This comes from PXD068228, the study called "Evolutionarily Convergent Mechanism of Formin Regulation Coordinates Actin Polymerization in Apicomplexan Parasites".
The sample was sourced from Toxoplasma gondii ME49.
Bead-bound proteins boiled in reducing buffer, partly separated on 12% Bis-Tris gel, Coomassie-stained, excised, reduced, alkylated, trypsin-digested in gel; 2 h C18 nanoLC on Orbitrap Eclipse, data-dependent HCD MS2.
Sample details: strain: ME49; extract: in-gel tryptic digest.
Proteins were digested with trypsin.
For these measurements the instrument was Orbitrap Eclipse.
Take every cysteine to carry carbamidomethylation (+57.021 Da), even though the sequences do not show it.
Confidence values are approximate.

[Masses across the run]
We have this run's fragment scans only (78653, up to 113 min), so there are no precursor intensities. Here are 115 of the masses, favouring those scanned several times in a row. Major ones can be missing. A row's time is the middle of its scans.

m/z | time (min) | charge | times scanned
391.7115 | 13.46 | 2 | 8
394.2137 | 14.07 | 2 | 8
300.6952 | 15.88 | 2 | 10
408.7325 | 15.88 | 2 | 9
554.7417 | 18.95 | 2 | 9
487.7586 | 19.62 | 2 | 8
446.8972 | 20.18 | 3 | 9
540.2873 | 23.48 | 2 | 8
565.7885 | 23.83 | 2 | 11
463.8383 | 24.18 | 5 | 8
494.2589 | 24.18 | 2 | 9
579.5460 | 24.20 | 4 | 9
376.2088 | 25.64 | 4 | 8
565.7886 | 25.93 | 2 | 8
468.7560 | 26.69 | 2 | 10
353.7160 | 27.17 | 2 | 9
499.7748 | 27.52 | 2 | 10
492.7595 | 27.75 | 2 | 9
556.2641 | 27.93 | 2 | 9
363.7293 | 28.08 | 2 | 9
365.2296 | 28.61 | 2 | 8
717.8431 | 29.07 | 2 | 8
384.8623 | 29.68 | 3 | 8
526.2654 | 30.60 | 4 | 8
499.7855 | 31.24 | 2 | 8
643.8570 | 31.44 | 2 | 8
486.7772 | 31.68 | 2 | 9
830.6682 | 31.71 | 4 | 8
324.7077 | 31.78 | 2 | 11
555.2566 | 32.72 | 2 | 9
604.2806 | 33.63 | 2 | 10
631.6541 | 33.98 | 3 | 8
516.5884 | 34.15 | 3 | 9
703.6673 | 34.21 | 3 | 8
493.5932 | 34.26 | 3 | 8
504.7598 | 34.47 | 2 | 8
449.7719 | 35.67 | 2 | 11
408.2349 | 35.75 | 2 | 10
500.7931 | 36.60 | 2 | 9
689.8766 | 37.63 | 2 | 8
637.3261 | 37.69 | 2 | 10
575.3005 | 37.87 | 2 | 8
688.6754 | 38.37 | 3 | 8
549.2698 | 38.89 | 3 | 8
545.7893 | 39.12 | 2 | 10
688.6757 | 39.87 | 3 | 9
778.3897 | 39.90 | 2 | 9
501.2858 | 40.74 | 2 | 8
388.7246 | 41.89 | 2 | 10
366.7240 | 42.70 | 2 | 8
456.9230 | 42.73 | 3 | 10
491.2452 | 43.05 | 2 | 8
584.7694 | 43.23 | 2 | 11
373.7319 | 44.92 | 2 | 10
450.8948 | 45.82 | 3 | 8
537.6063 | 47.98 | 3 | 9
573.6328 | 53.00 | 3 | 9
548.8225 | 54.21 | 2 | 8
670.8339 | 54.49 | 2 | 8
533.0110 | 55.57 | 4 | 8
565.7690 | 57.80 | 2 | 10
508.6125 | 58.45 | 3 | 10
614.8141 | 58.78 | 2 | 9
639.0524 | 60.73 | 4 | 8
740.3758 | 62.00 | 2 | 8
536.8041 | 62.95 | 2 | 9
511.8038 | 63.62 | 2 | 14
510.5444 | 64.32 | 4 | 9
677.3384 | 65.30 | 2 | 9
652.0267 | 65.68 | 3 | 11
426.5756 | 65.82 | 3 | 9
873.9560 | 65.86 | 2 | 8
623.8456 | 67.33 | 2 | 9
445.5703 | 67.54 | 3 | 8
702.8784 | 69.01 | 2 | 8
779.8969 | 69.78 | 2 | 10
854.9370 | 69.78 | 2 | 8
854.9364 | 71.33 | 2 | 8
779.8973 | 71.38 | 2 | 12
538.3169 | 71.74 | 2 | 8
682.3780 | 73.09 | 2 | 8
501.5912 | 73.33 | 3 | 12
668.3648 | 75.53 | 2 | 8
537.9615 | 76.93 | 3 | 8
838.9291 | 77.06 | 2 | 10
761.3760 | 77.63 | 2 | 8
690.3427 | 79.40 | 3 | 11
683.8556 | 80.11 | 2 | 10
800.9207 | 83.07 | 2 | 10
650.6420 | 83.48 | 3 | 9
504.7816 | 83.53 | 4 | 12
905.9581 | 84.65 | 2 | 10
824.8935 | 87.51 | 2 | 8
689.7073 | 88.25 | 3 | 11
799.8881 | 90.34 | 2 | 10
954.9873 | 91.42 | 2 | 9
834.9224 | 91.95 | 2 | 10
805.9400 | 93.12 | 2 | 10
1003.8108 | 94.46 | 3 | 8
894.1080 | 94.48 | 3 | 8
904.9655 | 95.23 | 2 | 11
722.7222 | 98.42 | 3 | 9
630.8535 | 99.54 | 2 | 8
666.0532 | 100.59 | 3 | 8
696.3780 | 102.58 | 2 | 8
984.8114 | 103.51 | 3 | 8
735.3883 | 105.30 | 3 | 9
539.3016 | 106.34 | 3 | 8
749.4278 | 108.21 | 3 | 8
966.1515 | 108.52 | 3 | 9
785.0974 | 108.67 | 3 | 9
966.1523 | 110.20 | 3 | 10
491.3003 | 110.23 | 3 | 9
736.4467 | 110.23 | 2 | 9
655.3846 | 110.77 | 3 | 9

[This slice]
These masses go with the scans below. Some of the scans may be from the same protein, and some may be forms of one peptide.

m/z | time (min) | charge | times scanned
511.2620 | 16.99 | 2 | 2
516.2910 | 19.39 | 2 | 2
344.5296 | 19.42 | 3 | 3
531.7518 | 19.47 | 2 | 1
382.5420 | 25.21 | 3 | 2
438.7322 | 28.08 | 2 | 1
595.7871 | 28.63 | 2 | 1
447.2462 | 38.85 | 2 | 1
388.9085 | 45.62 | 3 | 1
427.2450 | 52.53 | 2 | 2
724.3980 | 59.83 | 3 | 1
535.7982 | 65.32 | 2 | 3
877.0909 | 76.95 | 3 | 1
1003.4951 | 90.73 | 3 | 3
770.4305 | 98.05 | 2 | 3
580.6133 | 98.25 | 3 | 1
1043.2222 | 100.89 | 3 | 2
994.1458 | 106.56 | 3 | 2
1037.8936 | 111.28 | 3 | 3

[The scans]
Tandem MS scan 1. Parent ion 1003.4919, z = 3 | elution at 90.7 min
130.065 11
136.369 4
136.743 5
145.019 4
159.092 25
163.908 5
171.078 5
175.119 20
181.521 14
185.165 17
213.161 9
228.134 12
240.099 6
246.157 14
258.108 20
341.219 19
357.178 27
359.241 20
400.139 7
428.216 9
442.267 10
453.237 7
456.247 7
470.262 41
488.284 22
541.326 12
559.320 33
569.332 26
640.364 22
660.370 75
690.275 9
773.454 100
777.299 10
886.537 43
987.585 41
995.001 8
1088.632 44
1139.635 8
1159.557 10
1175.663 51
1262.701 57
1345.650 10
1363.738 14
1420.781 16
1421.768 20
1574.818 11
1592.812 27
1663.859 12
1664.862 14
Peak annotations:
175.12	y1
246.16	y2
359.24	y3
488.28	y4
559.32	y5
660.37	y6
773.45	y7
886.54	y8
987.59	y9
1088.63	y10
1175.66	y11
1262.70	y12
1363.74	y13
1420.78	y14
1592.81	y16
1663.86	y17
213.16	b2
341.22	b3
470.26	b4
569.33	b5
640.36	b6
1159.56	b11
1345.65	b12
1574.82	y16-18
453.24	b4-17
185.17	a2
442.27	a4
228.13	internal-VQ
240.10	internal-QE-18
258.11	internal-QE
357.18	internal-VQE
428.22	internal-QEVA
456.25	internal-VQEV
159.09	immonium W
1664.86	y17 13C
Best hit: LVQEVASTSDEWAGDGTSSTTILTAEIAR
ID confidence: 0.99

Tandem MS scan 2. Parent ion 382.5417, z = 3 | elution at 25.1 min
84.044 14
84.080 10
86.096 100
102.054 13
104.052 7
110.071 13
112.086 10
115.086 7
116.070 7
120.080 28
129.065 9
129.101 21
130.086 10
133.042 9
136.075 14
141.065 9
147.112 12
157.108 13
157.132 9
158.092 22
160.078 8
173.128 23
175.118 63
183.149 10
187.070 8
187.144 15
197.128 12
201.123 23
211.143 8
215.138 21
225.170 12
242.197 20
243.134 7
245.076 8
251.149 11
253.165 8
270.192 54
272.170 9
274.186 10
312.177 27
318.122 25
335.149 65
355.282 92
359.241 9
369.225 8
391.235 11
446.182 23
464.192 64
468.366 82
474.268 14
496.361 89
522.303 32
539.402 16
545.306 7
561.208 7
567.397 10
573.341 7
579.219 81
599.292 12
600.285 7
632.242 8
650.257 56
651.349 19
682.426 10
Peak annotations:
175.12	y1
335.15	y2
464.19	y3
579.22	y4
650.26	y5
270.19	b2
496.36	b4
567.40	b5
682.43	b6
157.11	y1-18
158.09	y1-17
318.12	y2-17
446.18	y3-18
561.21	y4-18
632.24	y5-18
253.17	b2-17
242.20	a2
355.28	a3
468.37	a4
539.40	a5
187.07	internal-AD
245.08	internal-DE
84.04	immonium E-18
86.10	immonium L/I
102.05	immonium E
112.09	immonium R-17
133.04	immonium C(cam)
Best hit: RLILADECR
ID confidence: 0.99

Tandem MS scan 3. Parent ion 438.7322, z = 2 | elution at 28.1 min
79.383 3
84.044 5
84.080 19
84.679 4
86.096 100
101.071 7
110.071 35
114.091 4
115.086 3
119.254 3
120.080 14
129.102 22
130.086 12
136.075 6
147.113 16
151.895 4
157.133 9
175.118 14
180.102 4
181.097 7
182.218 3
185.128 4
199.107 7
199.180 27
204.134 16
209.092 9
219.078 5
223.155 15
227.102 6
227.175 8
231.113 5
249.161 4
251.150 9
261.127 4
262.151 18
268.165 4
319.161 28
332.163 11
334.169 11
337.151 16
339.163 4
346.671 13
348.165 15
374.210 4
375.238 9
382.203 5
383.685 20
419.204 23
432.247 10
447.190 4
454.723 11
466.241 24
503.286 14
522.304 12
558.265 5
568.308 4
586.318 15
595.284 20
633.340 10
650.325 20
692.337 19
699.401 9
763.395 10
Peak annotations:
175.12	y1
262.15	y2
466.24	y4
595.28	y5
692.34	y6
346.67	y6^2
185.13	b2
157.13	a2
84.04	immonium E-18
86.10	immonium L/I
120.08	immonium F
Best hit: LAPEFGSR
ID confidence: 0.99

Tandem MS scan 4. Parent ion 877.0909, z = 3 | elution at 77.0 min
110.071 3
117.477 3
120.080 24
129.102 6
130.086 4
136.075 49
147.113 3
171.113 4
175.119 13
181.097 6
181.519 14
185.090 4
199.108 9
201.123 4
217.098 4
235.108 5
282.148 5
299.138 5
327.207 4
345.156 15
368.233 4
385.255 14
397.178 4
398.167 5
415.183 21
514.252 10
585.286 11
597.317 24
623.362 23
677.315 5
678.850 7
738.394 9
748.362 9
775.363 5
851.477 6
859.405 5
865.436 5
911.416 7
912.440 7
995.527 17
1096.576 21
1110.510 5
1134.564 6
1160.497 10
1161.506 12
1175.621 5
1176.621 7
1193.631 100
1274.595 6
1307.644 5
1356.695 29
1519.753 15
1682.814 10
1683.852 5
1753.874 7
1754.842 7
Peak annotations:
175.12	y1
385.26	y3
623.36	y5
738.39	y6
851.48	y7
995.53	y9
1096.58	y10
1193.63	y11
597.32	y11^2
1356.70	y12
678.85	y12^2
1519.75	y13
1682.81	y14
235.11	b2
1110.51	b10
368.23	y3-17
1175.62	y11-18
217.10	b2-18
345.16	b3-18
171.11	internal-VA
181.10	internal-PT-18
199.11	internal-PT
201.12	internal-SL
415.18	internal-PTTD
514.25	internal-PTTDV
585.29	internal-PTTDVA
110.07	immonium H
120.08	immonium F
136.08	immonium Y
1176.62	y11-18 13C
Best hit: FSQPTTDVAYYYPTGSLDTHPIR
ID confidence: 0.99

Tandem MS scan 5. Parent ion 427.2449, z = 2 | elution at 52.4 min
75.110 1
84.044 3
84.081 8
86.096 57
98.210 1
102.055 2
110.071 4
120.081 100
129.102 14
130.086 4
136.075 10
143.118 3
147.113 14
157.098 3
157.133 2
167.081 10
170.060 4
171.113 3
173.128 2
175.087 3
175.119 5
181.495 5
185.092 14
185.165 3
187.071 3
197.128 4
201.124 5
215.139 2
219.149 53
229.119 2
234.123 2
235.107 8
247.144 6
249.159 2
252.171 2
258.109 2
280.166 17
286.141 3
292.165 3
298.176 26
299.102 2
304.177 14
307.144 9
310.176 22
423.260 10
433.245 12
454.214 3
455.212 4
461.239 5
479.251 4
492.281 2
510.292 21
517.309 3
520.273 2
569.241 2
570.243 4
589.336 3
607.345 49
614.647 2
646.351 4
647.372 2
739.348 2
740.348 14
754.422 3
Peak annotations:
147.11	y1
310.18	y2
423.26	y3
510.29	y4
607.35	y5
304.18	y5^2
247.14	b2
129.10	y1-18
130.09	y1-17
292.17	y2-18
492.28	y4-18
589.34	y5-18
219.15	a2
157.10	internal-PS-28
167.08	internal-PS-18
173.13	internal-SL-28
185.09	internal-PS
201.12	internal-SL
280.17	internal-PSL-18
298.18	internal-PSL
461.24	internal-PSLY
84.08	immonium K-17
86.10	immonium L/I
120.08	immonium F
136.08	immonium Y
Best hit: VFPSLYK
ID confidence: 0.99

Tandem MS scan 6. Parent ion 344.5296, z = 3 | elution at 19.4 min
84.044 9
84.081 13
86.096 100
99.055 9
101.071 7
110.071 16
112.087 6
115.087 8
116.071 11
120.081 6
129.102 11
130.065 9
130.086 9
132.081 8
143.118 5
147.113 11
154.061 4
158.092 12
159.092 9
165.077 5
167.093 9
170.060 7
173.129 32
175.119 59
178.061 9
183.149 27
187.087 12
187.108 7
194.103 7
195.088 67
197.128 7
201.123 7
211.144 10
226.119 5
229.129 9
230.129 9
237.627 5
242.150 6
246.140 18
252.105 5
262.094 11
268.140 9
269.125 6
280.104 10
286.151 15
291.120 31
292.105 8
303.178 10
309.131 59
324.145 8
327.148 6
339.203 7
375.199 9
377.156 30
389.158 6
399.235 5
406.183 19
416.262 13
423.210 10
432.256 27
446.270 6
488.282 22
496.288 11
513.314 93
Peak annotations:
175.12	y1
303.18	y2
416.26	y3
513.31	y4
195.09	b2
309.13	b3
406.18	b4
158.09	y1-17
286.15	y2-17
399.24	y3-17
496.29	y4-17
291.12	b3-18
292.11	b3-17
389.16	b4-17
167.09	a2
183.15	internal-PI-28
211.14	internal-PI
242.15	internal-LQ
339.20	internal-PLQ
84.04	immonium Q-17
86.10	immonium L/I
101.07	immonium Q
110.07	immonium H
112.09	immonium R-17
Best hit: GHNPIPLQR
ID confidence: 0.99

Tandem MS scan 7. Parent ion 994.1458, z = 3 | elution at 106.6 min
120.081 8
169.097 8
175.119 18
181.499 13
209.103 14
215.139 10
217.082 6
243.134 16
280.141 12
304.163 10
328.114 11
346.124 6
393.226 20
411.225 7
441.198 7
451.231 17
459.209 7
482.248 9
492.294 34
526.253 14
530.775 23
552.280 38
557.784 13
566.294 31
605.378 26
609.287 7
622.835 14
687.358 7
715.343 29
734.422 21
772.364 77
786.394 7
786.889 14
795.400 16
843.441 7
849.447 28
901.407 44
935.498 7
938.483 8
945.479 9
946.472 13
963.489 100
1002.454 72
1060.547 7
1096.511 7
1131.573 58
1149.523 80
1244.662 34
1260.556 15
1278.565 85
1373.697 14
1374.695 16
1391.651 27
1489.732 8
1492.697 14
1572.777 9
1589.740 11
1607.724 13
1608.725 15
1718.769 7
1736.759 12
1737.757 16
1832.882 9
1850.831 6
Peak annotations:
175.12	y1
304.16	y2
451.23	y3
552.28	y4
715.34	y5
772.36	y6
901.41	y7
1002.45	y8
1149.52	y9
1278.57	y10
1391.65	y11
1492.70	y12
1607.72	y13
1736.76	y14
209.10	b2
280.14	b3
393.23	b4
492.29	b5
605.38	b6
734.42	b7
849.45	b8
963.49	b9
482.25	b9^2
1060.55	b10
530.78	b10^2
1131.57	b11
566.29	b11^2
1244.66	b12
622.84	b12^2
1373.70	b13
687.36	b13^2
795.40	b15^2
1260.56	y10-18
1718.77	y14-18
945.48	b9-18
946.47	b9-17
557.78	b11-17^2
786.39	b15-18^2
786.89	b15-17^2
935.50	a9
169.10	internal-PA
215.14	internal-TL
217.08	internal-DT
243.13	internal-LE
328.11	internal-EDT-18
346.12	internal-EDT
411.23	internal-PALE
459.21	internal-LEDT
526.25	internal-PALED
120.08	immonium F
1374.70	b13 13C
1608.73	y13 13C
1737.76	y14 13C
Best hit: HAAIVLEDNPALEDTLEFTEGYTFER
ID confidence: 0.99

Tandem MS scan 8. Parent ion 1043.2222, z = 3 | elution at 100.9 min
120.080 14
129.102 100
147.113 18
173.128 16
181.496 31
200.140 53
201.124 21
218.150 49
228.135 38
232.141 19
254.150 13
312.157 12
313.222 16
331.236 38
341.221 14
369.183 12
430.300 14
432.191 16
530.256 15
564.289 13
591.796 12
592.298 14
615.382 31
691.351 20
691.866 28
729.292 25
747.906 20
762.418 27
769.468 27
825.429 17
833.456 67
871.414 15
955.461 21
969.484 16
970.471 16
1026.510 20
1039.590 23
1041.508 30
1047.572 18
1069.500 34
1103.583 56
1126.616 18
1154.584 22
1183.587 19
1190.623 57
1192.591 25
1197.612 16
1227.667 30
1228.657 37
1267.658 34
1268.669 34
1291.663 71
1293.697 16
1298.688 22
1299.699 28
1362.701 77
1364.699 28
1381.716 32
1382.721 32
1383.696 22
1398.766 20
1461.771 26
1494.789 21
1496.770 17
Peak annotations:
147.11	y1
218.15	y2
331.24	y3
430.30	y4
615.38	y6
762.42	y7
833.46	y8
1103.58	y11
1190.62	y12
1291.66	y13
1362.70	y14
1461.77	y15
313.22	b3
1041.51	b10
1154.58	b11
1267.66	b12
1381.72	b13
691.35	b13^2
1494.79	b14
747.91	b14^2
129.10	y1-18
200.14	y2-18
201.12	y2-17
1039.59	y11-64
1126.62	y12-64
1227.67	y13-64
1364.70	b13-17
825.43	b16-17^2
228.14	internal-LN
312.16	internal-PVD
341.22	internal-LLN
432.19	internal-NVAM[+15.9949]
1268.67	b12 13C
1382.72	b13 13C
Best hit: LAKPVDGMNDLLNIATVATSGNVAM[+15.9949]GQVIAK
ID confidence: 0.99

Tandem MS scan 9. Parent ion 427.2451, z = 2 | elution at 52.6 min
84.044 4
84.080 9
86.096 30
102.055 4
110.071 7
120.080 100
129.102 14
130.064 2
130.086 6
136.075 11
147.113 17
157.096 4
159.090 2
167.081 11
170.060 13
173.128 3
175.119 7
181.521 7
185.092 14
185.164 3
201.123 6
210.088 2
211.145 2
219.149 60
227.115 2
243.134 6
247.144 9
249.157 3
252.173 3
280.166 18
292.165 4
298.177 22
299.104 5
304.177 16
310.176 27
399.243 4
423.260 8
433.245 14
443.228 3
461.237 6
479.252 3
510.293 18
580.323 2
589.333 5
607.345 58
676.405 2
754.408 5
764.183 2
Same precursor as scan 5 and at about the same time. The peaks in common include scan 5's b2, y1, y2, y3, y4, y5 and y5^2.
Peak annotations:
147.11	y1
310.18	y2
423.26	y3
510.29	y4
607.35	y5
304.18	y5^2
754.41	y6
247.14	b2
129.10	y1-18
130.09	y1-17
292.17	y2-18
589.33	y5-18
219.15	a2
157.10	internal-PS-28
167.08	internal-PS-18
173.13	internal-SL-28
185.09	internal-PS
201.12	internal-SL
280.17	internal-PSL-18
298.18	internal-PSL
461.24	internal-PSLY
84.08	immonium K-17
86.10	immonium L/I
120.08	immonium F
136.08	immonium Y
Best hit: VFPSLYK
ID confidence: 0.99

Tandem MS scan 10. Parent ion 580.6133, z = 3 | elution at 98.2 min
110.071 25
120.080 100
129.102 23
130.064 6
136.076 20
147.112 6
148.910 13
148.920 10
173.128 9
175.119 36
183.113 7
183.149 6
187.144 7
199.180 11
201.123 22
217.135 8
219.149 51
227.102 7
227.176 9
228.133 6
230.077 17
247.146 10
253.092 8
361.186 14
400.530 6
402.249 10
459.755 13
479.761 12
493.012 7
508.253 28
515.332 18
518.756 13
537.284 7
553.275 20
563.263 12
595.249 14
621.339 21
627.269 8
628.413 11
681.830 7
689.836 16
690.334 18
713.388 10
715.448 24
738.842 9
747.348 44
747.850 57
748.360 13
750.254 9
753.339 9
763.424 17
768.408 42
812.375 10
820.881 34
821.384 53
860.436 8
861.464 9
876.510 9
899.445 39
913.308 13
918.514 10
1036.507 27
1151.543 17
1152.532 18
Peak annotations:
175.12	y1
361.19	y3
508.25	y4
621.34	y5
768.41	y6
899.45	y7
1036.51	y8
518.76	y8^2
1151.54	y9
689.84	y11^2
747.35	y12^2
820.88	y13^2
247.15	b2
690.33	b11^2
738.84	y12-17^2
812.38	y13-17^2
219.15	a2
230.08	internal-DN
253.09	internal-DH
110.07	immonium H
120.08	immonium F
747.85	y12^2 13C
821.38	y13^2 13C
Best hit: VFDNLDHMFLFADR
ID confidence: 0.99

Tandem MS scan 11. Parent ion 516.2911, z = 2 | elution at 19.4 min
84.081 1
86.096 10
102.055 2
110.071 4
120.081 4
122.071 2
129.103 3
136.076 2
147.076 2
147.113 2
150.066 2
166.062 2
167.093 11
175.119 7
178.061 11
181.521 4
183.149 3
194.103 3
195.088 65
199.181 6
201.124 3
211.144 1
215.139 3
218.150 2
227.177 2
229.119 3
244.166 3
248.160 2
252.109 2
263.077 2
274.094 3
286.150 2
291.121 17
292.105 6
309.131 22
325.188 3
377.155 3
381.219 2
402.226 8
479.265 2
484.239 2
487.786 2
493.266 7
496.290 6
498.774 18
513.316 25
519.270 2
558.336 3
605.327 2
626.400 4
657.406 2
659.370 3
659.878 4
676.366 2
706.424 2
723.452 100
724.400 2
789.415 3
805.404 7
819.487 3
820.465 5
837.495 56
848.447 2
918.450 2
Same neutral mass as scan 6, at another charge and at about the same time. The peaks in common include that scan's b2, b3, y1 and y4.
Peak annotations:
175.12	y1
513.32	y4
626.40	y5
723.45	y6
837.50	y7
487.79	y8^2
195.09	b2
309.13	b3
519.27	b5
286.15	y2-17
496.29	y4-17
706.42	y6-17
820.47	y7-17
479.27	y8-17^2
291.12	b3-18
292.11	b3-17
167.09	a2
183.15	internal-PI-28
211.14	internal-PI
252.11	internal-HN
325.19	internal-NPI
86.10	immonium L/I
110.07	immonium H
Best hit: GHNPIPLQR
ID confidence: 0.99

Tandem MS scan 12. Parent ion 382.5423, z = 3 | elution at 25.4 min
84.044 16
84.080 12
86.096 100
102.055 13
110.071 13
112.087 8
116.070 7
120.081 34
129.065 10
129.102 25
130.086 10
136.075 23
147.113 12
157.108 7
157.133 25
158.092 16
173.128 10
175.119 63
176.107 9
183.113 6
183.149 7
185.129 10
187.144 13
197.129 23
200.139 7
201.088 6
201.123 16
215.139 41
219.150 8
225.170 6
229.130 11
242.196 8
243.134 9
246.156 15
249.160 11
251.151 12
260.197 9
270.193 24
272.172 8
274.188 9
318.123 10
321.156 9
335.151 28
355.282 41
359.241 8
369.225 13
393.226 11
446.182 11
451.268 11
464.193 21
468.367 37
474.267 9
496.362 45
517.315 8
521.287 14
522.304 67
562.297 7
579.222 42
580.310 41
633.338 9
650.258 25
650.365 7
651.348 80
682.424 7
Same precursor as scan 2 and at about the same time. The peaks in common include that scan's b2, b4, b6, y1, y2, y3, y4 and y5.
Peak annotations:
175.12	y1
335.15	y2
464.19	y3
579.22	y4
650.26	y5
270.19	b2
496.36	b4
682.42	b6
157.11	y1-18
158.09	y1-17
318.12	y2-17
446.18	y3-18
242.20	a2
355.28	a3
468.37	a4
84.04	immonium E-18
86.10	immonium L/I
102.06	immonium E
112.09	immonium R-17
Best hit: RLILADECR
ID confidence: 0.99

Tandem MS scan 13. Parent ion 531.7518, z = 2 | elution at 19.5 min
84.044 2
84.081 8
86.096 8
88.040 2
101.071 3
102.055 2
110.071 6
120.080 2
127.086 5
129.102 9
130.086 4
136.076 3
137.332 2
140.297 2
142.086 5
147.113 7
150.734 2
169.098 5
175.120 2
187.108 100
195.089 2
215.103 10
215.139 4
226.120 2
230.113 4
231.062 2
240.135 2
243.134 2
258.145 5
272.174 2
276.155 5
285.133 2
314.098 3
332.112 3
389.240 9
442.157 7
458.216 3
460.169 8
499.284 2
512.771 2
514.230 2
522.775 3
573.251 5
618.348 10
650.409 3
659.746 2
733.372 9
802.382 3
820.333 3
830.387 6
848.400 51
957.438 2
Peak annotations:
147.11	y1
276.16	y2
389.24	y3
618.35	y5
733.37	y6
848.40	y7
215.10	b2
129.10	y1-18
130.09	y1-17
258.15	y2-18
499.28	y4-18
830.39	y7-18
88.04	a1
187.11	a2
215.14	internal-IE-28
230.11	internal-TQ
231.06	internal-DD
243.13	internal-IE
314.10	internal-DDT-18
332.11	internal-DDT
460.17	internal-DDTQ
84.04	immonium E-18
84.08	immonium K-17
86.10	immonium L/I
101.07	immonium Q
102.06	immonium E
Best hit: DVDDTQIEK
ID confidence: 0.99

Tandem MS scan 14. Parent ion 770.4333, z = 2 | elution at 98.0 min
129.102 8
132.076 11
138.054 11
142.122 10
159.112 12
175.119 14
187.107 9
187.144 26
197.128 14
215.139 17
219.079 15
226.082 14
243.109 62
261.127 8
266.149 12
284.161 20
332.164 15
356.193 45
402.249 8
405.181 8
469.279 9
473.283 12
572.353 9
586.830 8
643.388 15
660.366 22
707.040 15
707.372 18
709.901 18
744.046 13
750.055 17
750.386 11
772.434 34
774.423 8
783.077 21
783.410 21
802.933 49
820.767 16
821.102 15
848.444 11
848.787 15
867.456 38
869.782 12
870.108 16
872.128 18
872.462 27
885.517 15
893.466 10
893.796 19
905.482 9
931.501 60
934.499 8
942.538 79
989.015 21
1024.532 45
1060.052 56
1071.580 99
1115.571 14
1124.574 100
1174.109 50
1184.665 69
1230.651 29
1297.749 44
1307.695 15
Peak annotations:
175.12	y1
402.25	y4
473.28	y5
572.35	y6
643.39	y7
772.43	y8
885.52	y9
942.54	y10
1071.58	y11
1184.67	y12
1297.75	y13
243.11	b2
356.19	b3
469.28	b4
226.08	b2-17
Best hit: NQLLEGIEAVAGAVR
ID confidence: 0.90

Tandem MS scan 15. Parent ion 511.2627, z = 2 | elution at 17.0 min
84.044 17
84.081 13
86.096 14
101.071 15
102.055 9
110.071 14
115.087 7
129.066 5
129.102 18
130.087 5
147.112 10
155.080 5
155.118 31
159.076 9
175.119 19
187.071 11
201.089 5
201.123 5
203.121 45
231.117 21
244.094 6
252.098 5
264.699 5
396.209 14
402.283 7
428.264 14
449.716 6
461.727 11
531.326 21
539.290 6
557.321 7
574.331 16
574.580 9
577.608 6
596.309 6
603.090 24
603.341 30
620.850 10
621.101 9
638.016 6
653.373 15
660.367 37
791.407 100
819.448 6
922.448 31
Peak annotations:
175.12	y1
402.28	y3
531.33	y4
660.37	y5
791.41	y6
396.21	y6^2
922.45	y7
461.73	y7^2
231.12	b2
203.12	a2
84.04	immonium E-18
84.08	immonium K-17
102.06	immonium E
Best hit: VMMEEVKR
ID confidence: 0.99

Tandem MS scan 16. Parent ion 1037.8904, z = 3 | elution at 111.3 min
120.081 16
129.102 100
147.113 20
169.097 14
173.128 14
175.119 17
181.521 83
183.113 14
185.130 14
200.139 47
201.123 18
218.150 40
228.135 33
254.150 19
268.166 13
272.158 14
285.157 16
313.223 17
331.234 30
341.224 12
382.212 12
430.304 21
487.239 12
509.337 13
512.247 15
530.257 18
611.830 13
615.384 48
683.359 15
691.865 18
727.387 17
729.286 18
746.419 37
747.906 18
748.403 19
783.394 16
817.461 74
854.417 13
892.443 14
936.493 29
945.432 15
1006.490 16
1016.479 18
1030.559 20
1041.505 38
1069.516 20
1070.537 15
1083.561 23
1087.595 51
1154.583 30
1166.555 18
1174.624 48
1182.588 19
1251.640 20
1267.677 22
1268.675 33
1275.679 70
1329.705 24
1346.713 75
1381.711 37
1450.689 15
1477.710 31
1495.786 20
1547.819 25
Against scan 8, this peptide measures about 16.00 Da lighter. The peaks in common include that scan's b12, b13, b14^2, y1, y2, y3, y4 and y6. Shifted by that mass: scan 8's y7 to 746.42, y8 to 817.46, y11 to 1087.60, y12 to 1174.62, y13 to 1275.68.
Peak annotations:
147.11	y1
218.15	y2
331.23	y3
430.30	y4
615.38	y6
746.42	y7
817.46	y8
1030.56	y10
1087.60	y11
1174.62	y12
1275.68	y13
1346.71	y14
185.13	b2
313.22	b3
509.34	b5
1041.51	b10
1154.58	b11
1267.68	b12
1381.71	b13
747.91	b14^2
129.10	y1-18
200.14	y2-18
201.12	y2-17
1329.71	y14-17
512.25	b10-18^2
1547.82	b15-18
228.14	internal-LN
254.15	internal-ATV-18
272.16	internal-ATV
285.16	internal-NVA
748.40	b14^2 13C
1268.68	b12 13C
Best hit: LAKPVDGMNDLLNIATVATSGNVAMGQVIAK
ID confidence: 0.99

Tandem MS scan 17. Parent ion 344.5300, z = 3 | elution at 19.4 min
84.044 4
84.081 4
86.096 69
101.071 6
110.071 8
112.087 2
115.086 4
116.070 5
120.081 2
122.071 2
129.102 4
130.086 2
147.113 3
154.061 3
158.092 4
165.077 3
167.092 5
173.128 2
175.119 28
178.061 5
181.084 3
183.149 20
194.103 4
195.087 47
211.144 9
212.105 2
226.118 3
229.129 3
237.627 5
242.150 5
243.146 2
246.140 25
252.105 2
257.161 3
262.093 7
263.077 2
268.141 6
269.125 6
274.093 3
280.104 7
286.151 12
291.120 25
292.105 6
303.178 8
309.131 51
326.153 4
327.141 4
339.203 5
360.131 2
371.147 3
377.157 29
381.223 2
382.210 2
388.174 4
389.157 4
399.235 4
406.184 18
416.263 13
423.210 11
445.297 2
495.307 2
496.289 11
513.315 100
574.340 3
Same neutral mass as scan 11, in a different charge state and at about the same time. Recurring here: scan 11's b2, b3, y1 and y4.
Peak annotations:
175.12	y1
303.18	y2
416.26	y3
513.32	y4
257.16	y4^2
195.09	b2
309.13	b3
406.18	b4
158.09	y1-17
286.15	y2-17
399.24	y3-17
495.31	y4-18
496.29	y4-17
291.12	b3-18
292.11	b3-17
388.17	b4-18
389.16	b4-17
167.09	a2
183.15	internal-PI-28
211.14	internal-PI
212.11	internal-NP
242.15	internal-LQ
339.20	internal-PLQ
84.04	immonium Q-17
86.10	immonium L/I
101.07	immonium Q
110.07	immonium H
112.09	immonium R-17
Best hit: GHNPIPLQR
ID confidence: 0.99

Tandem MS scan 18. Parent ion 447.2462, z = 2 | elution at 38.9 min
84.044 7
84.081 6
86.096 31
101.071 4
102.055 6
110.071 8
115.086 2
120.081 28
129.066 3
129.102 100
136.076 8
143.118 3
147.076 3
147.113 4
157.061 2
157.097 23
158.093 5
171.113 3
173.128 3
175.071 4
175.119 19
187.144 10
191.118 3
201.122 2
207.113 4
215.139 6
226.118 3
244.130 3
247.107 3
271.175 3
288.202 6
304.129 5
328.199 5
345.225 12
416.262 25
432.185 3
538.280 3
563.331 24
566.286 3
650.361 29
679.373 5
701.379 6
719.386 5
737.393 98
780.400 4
Peak annotations:
175.12	y1
288.20	y2
345.23	y3
416.26	y4
563.33	y5
650.36	y6
737.39	y7
157.10	b2
244.13	b3
158.09	y1-17
271.18	y2-17
328.20	y3-17
226.12	b3-18
129.10	a2
101.07	internal-AG-28
129.07	internal-AG
143.12	internal-GI-28
147.08	internal-SS-28
157.06	internal-SS-18
171.11	internal-GI
175.07	internal-SS
86.10	immonium L/I
120.08	immonium F
Best hit: GVSSFAGIR
ID confidence: 0.99

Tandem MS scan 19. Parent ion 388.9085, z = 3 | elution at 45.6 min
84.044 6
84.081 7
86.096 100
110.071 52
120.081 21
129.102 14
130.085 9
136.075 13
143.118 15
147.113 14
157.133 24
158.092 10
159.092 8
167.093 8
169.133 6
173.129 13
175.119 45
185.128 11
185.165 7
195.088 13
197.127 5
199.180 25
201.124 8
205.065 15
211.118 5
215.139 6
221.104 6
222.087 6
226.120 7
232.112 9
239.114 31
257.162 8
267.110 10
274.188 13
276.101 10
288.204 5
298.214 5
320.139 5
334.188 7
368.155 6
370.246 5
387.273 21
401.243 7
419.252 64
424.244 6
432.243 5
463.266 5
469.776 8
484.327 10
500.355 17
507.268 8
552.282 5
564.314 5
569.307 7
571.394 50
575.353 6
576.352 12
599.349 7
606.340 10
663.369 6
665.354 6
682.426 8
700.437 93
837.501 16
Peak annotations:
175.12	y1
274.19	y2
387.27	y3
500.36	y4
571.39	y5
700.44	y6
837.50	y7
419.25	y7^2
469.78	y8^2
158.09	y1-17
257.16	y2-17
370.25	y3-17
682.43	y6-18
199.18	a2
157.13	internal-AL-28
185.13	internal-AL
197.13	internal-LT-18
211.12	internal-TH-28
215.14	internal-LT
221.10	internal-TH-18
239.11	internal-TH
267.11	internal-HE
298.21	internal-ALL
368.16	internal-THE
84.04	immonium E-18
86.10	immonium L/I
110.07	immonium H
Best hit: LLTHEALLVR
ID confidence: 0.99

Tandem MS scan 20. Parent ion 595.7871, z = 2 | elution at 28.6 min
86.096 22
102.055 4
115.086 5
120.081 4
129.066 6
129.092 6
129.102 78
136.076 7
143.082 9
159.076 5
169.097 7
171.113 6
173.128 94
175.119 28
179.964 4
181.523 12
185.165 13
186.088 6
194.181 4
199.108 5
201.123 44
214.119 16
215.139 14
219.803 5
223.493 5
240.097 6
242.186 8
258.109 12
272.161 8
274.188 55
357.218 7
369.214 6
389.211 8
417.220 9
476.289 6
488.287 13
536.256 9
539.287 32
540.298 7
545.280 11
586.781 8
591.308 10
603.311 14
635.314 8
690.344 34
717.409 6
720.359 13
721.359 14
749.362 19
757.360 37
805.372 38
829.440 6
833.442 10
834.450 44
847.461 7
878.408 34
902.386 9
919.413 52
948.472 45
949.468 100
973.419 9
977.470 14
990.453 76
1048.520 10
Peak annotations:
175.12	y1
274.19	y2
389.21	y3
488.29	y4
603.31	y5
690.34	y6
805.37	y7
919.41	y8
990.45	y9
201.12	b2
272.16	b3
902.39	y8-17
973.42	y9-17
173.13	a2
586.78	precursor-18^2
186.09	internal-AN
86.10	immonium L/I
Best hit: SLANDSDVDVR
ID confidence: 0.99

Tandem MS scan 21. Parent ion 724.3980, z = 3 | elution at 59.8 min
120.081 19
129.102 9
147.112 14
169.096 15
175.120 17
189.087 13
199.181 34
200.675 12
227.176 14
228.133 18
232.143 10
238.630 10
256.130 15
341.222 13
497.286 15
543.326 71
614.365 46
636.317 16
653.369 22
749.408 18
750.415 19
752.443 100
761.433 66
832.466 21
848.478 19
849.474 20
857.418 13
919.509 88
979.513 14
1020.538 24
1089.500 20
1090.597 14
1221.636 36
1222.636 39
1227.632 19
Peak annotations:
175.12	y1
232.14	y2
543.33	y5
614.37	y6
761.43	y7
832.47	y8
919.51	y9
653.37	b6
752.44	b7
169.10	internal-PA
228.13	internal-QV
256.13	internal-PAS
120.08	immonium F
Best hit: VARPTQVPASSSASAFAPLTGR
ID confidence: 0.90

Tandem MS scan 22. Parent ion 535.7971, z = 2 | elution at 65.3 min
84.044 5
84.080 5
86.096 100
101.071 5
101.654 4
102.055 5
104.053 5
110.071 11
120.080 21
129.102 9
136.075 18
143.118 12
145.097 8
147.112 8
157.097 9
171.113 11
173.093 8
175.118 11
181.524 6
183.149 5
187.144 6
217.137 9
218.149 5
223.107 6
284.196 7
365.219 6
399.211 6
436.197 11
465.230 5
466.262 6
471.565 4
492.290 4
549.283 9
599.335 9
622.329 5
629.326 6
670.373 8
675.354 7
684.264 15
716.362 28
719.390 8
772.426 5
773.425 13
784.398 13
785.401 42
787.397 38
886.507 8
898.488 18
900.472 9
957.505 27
Peak annotations:
147.11	y1
218.15	y2
365.22	y3
466.26	y4
629.33	y5
716.36	y6
787.40	y7
900.47	y8
957.51	y9
171.11	b2
284.20	b3
129.10	y1-18
143.12	a2
84.08	immonium K-17
86.10	immonium L/I
120.08	immonium F
136.08	immonium Y
Best hit: LGLASYTFAK
ID confidence: 0.99

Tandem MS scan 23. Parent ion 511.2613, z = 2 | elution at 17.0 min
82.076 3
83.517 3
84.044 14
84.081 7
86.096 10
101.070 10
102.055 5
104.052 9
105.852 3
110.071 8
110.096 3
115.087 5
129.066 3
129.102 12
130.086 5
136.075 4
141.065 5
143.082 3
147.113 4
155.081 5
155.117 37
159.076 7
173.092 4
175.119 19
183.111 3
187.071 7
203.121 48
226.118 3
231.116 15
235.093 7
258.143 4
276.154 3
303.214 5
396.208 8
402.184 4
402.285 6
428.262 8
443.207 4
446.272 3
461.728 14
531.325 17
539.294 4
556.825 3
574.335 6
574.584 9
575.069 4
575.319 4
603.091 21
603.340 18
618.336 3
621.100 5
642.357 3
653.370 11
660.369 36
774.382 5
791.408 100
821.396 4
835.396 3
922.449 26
Same precursor as scan 15 and at about the same time. Recurring here: that scan's y1, y3, y4, y5, y6, y6^2, y7 and y7^2.
Peak annotations:
175.12	y1
303.21	y2
402.29	y3
531.33	y4
660.37	y5
791.41	y6
396.21	y6^2
922.45	y7
461.73	y7^2
231.12	b2
642.36	y5-18
774.38	y6-17
203.12	a2
84.04	immonium E-18
84.08	immonium K-17
102.06	immonium E
104.05	immonium M
Best hit: VMMEEVKR
ID confidence: 0.99

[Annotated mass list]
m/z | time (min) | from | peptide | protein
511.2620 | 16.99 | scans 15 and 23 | VMMEEVKR | Chaperonin cpn60, putative (A0A125YM67)
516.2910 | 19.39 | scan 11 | GHNPIPLQR | Chaperonin cpn60, putative (A0A125YM67)
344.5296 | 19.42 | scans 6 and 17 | GHNPIPLQR | Chaperonin cpn60, putative (A0A125YM67)
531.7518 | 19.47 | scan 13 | DVDDTQIEK | PMCAA1
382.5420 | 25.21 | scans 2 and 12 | RLILADECR | Chaperonin cpn60, putative (A0A125YM67)
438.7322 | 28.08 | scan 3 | LAPEFGSR | PMCAA1
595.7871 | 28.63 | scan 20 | SLANDSDVDVR | HEAT repeat-containing protein (S8EX93)
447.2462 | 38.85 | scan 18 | GVSSFAGIR | PMCAA1
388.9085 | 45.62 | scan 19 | LLTHEALLVR | HEAT repeat-containing protein (S8EX93)
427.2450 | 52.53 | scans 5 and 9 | VFPSLYK | PMCAA1
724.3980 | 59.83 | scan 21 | VARPTQVPASSSASAFAPLTGR | Phosphatidylcholine-sterol O-acyltransferase, putative (S8GJB1)
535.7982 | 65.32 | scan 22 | LGLASYTFAK | PMCAA1
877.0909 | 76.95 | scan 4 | FSQPTTDVAYYYPTGSLDTHPIR | Phosphatidylcholine-sterol O-acyltransferase, putative (S8GJB1)
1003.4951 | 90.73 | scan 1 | LVQEVASTSDEWAGDGTSSTTILTAEIAR | Chaperonin cpn60, putative (A0A125YM67)
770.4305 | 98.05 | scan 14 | NQLLEGIEAVAGAVR | Chaperonin cpn60, putative (A0A125YM67)
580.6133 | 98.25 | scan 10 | VFDNLDHMFLFADR | Phosphatidylcholine-sterol O-acyltransferase, putative (S8GJB1)
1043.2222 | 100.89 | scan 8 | LAKPVDGMNDLLNIATVATSGNVAM[+15.9949]GQVIAK | Chaperonin cpn60, putative (A0A125YM67)
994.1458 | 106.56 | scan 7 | HAAIVLEDNPALEDTLEFTEGYTFER | Chaperonin cpn60, putative (A0A125YM67)
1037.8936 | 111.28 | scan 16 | LAKPVDGMNDLLNIATVATSGNVAMGQVIAK | Chaperonin cpn60, putative (A0A125YM67)

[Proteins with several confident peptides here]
- Scans 1, 2, 6, 7, 8, 11, 12, 14, 15, 16, 17 and 23: 7 peptides of Chaperonin cpn60, putative (TGME49_240600, A0A125YM67). These scans cover residues 98-121, 166-194, 203-211, 219-257 and 265-290 of its 667 residues.
- Scans 3, 5, 9, 13, 18 and 22: 5 peptides of P-type Cu(+) transporter (PMCAA1, A0A125YSP6). These scans cover residues 1623-1631, 1701-1715, 1741-1750 and 1779-1787 of its 1822 residues.
- Scans 4, 10 and 21: 3 peptides of Phosphatidylcholine-sterol O-acyltransferase, putative (TGME49_272420, S8GJB1). These scans cover residues 430-451, 648-670 and 698-711 of its 763 residues.
- Scans 19 and 20: 2 peptides of HEAT repeat-containing protein (TGME49_315670, S8EX93). These scans cover residues 266-275 and 744-754 of its 766 residues.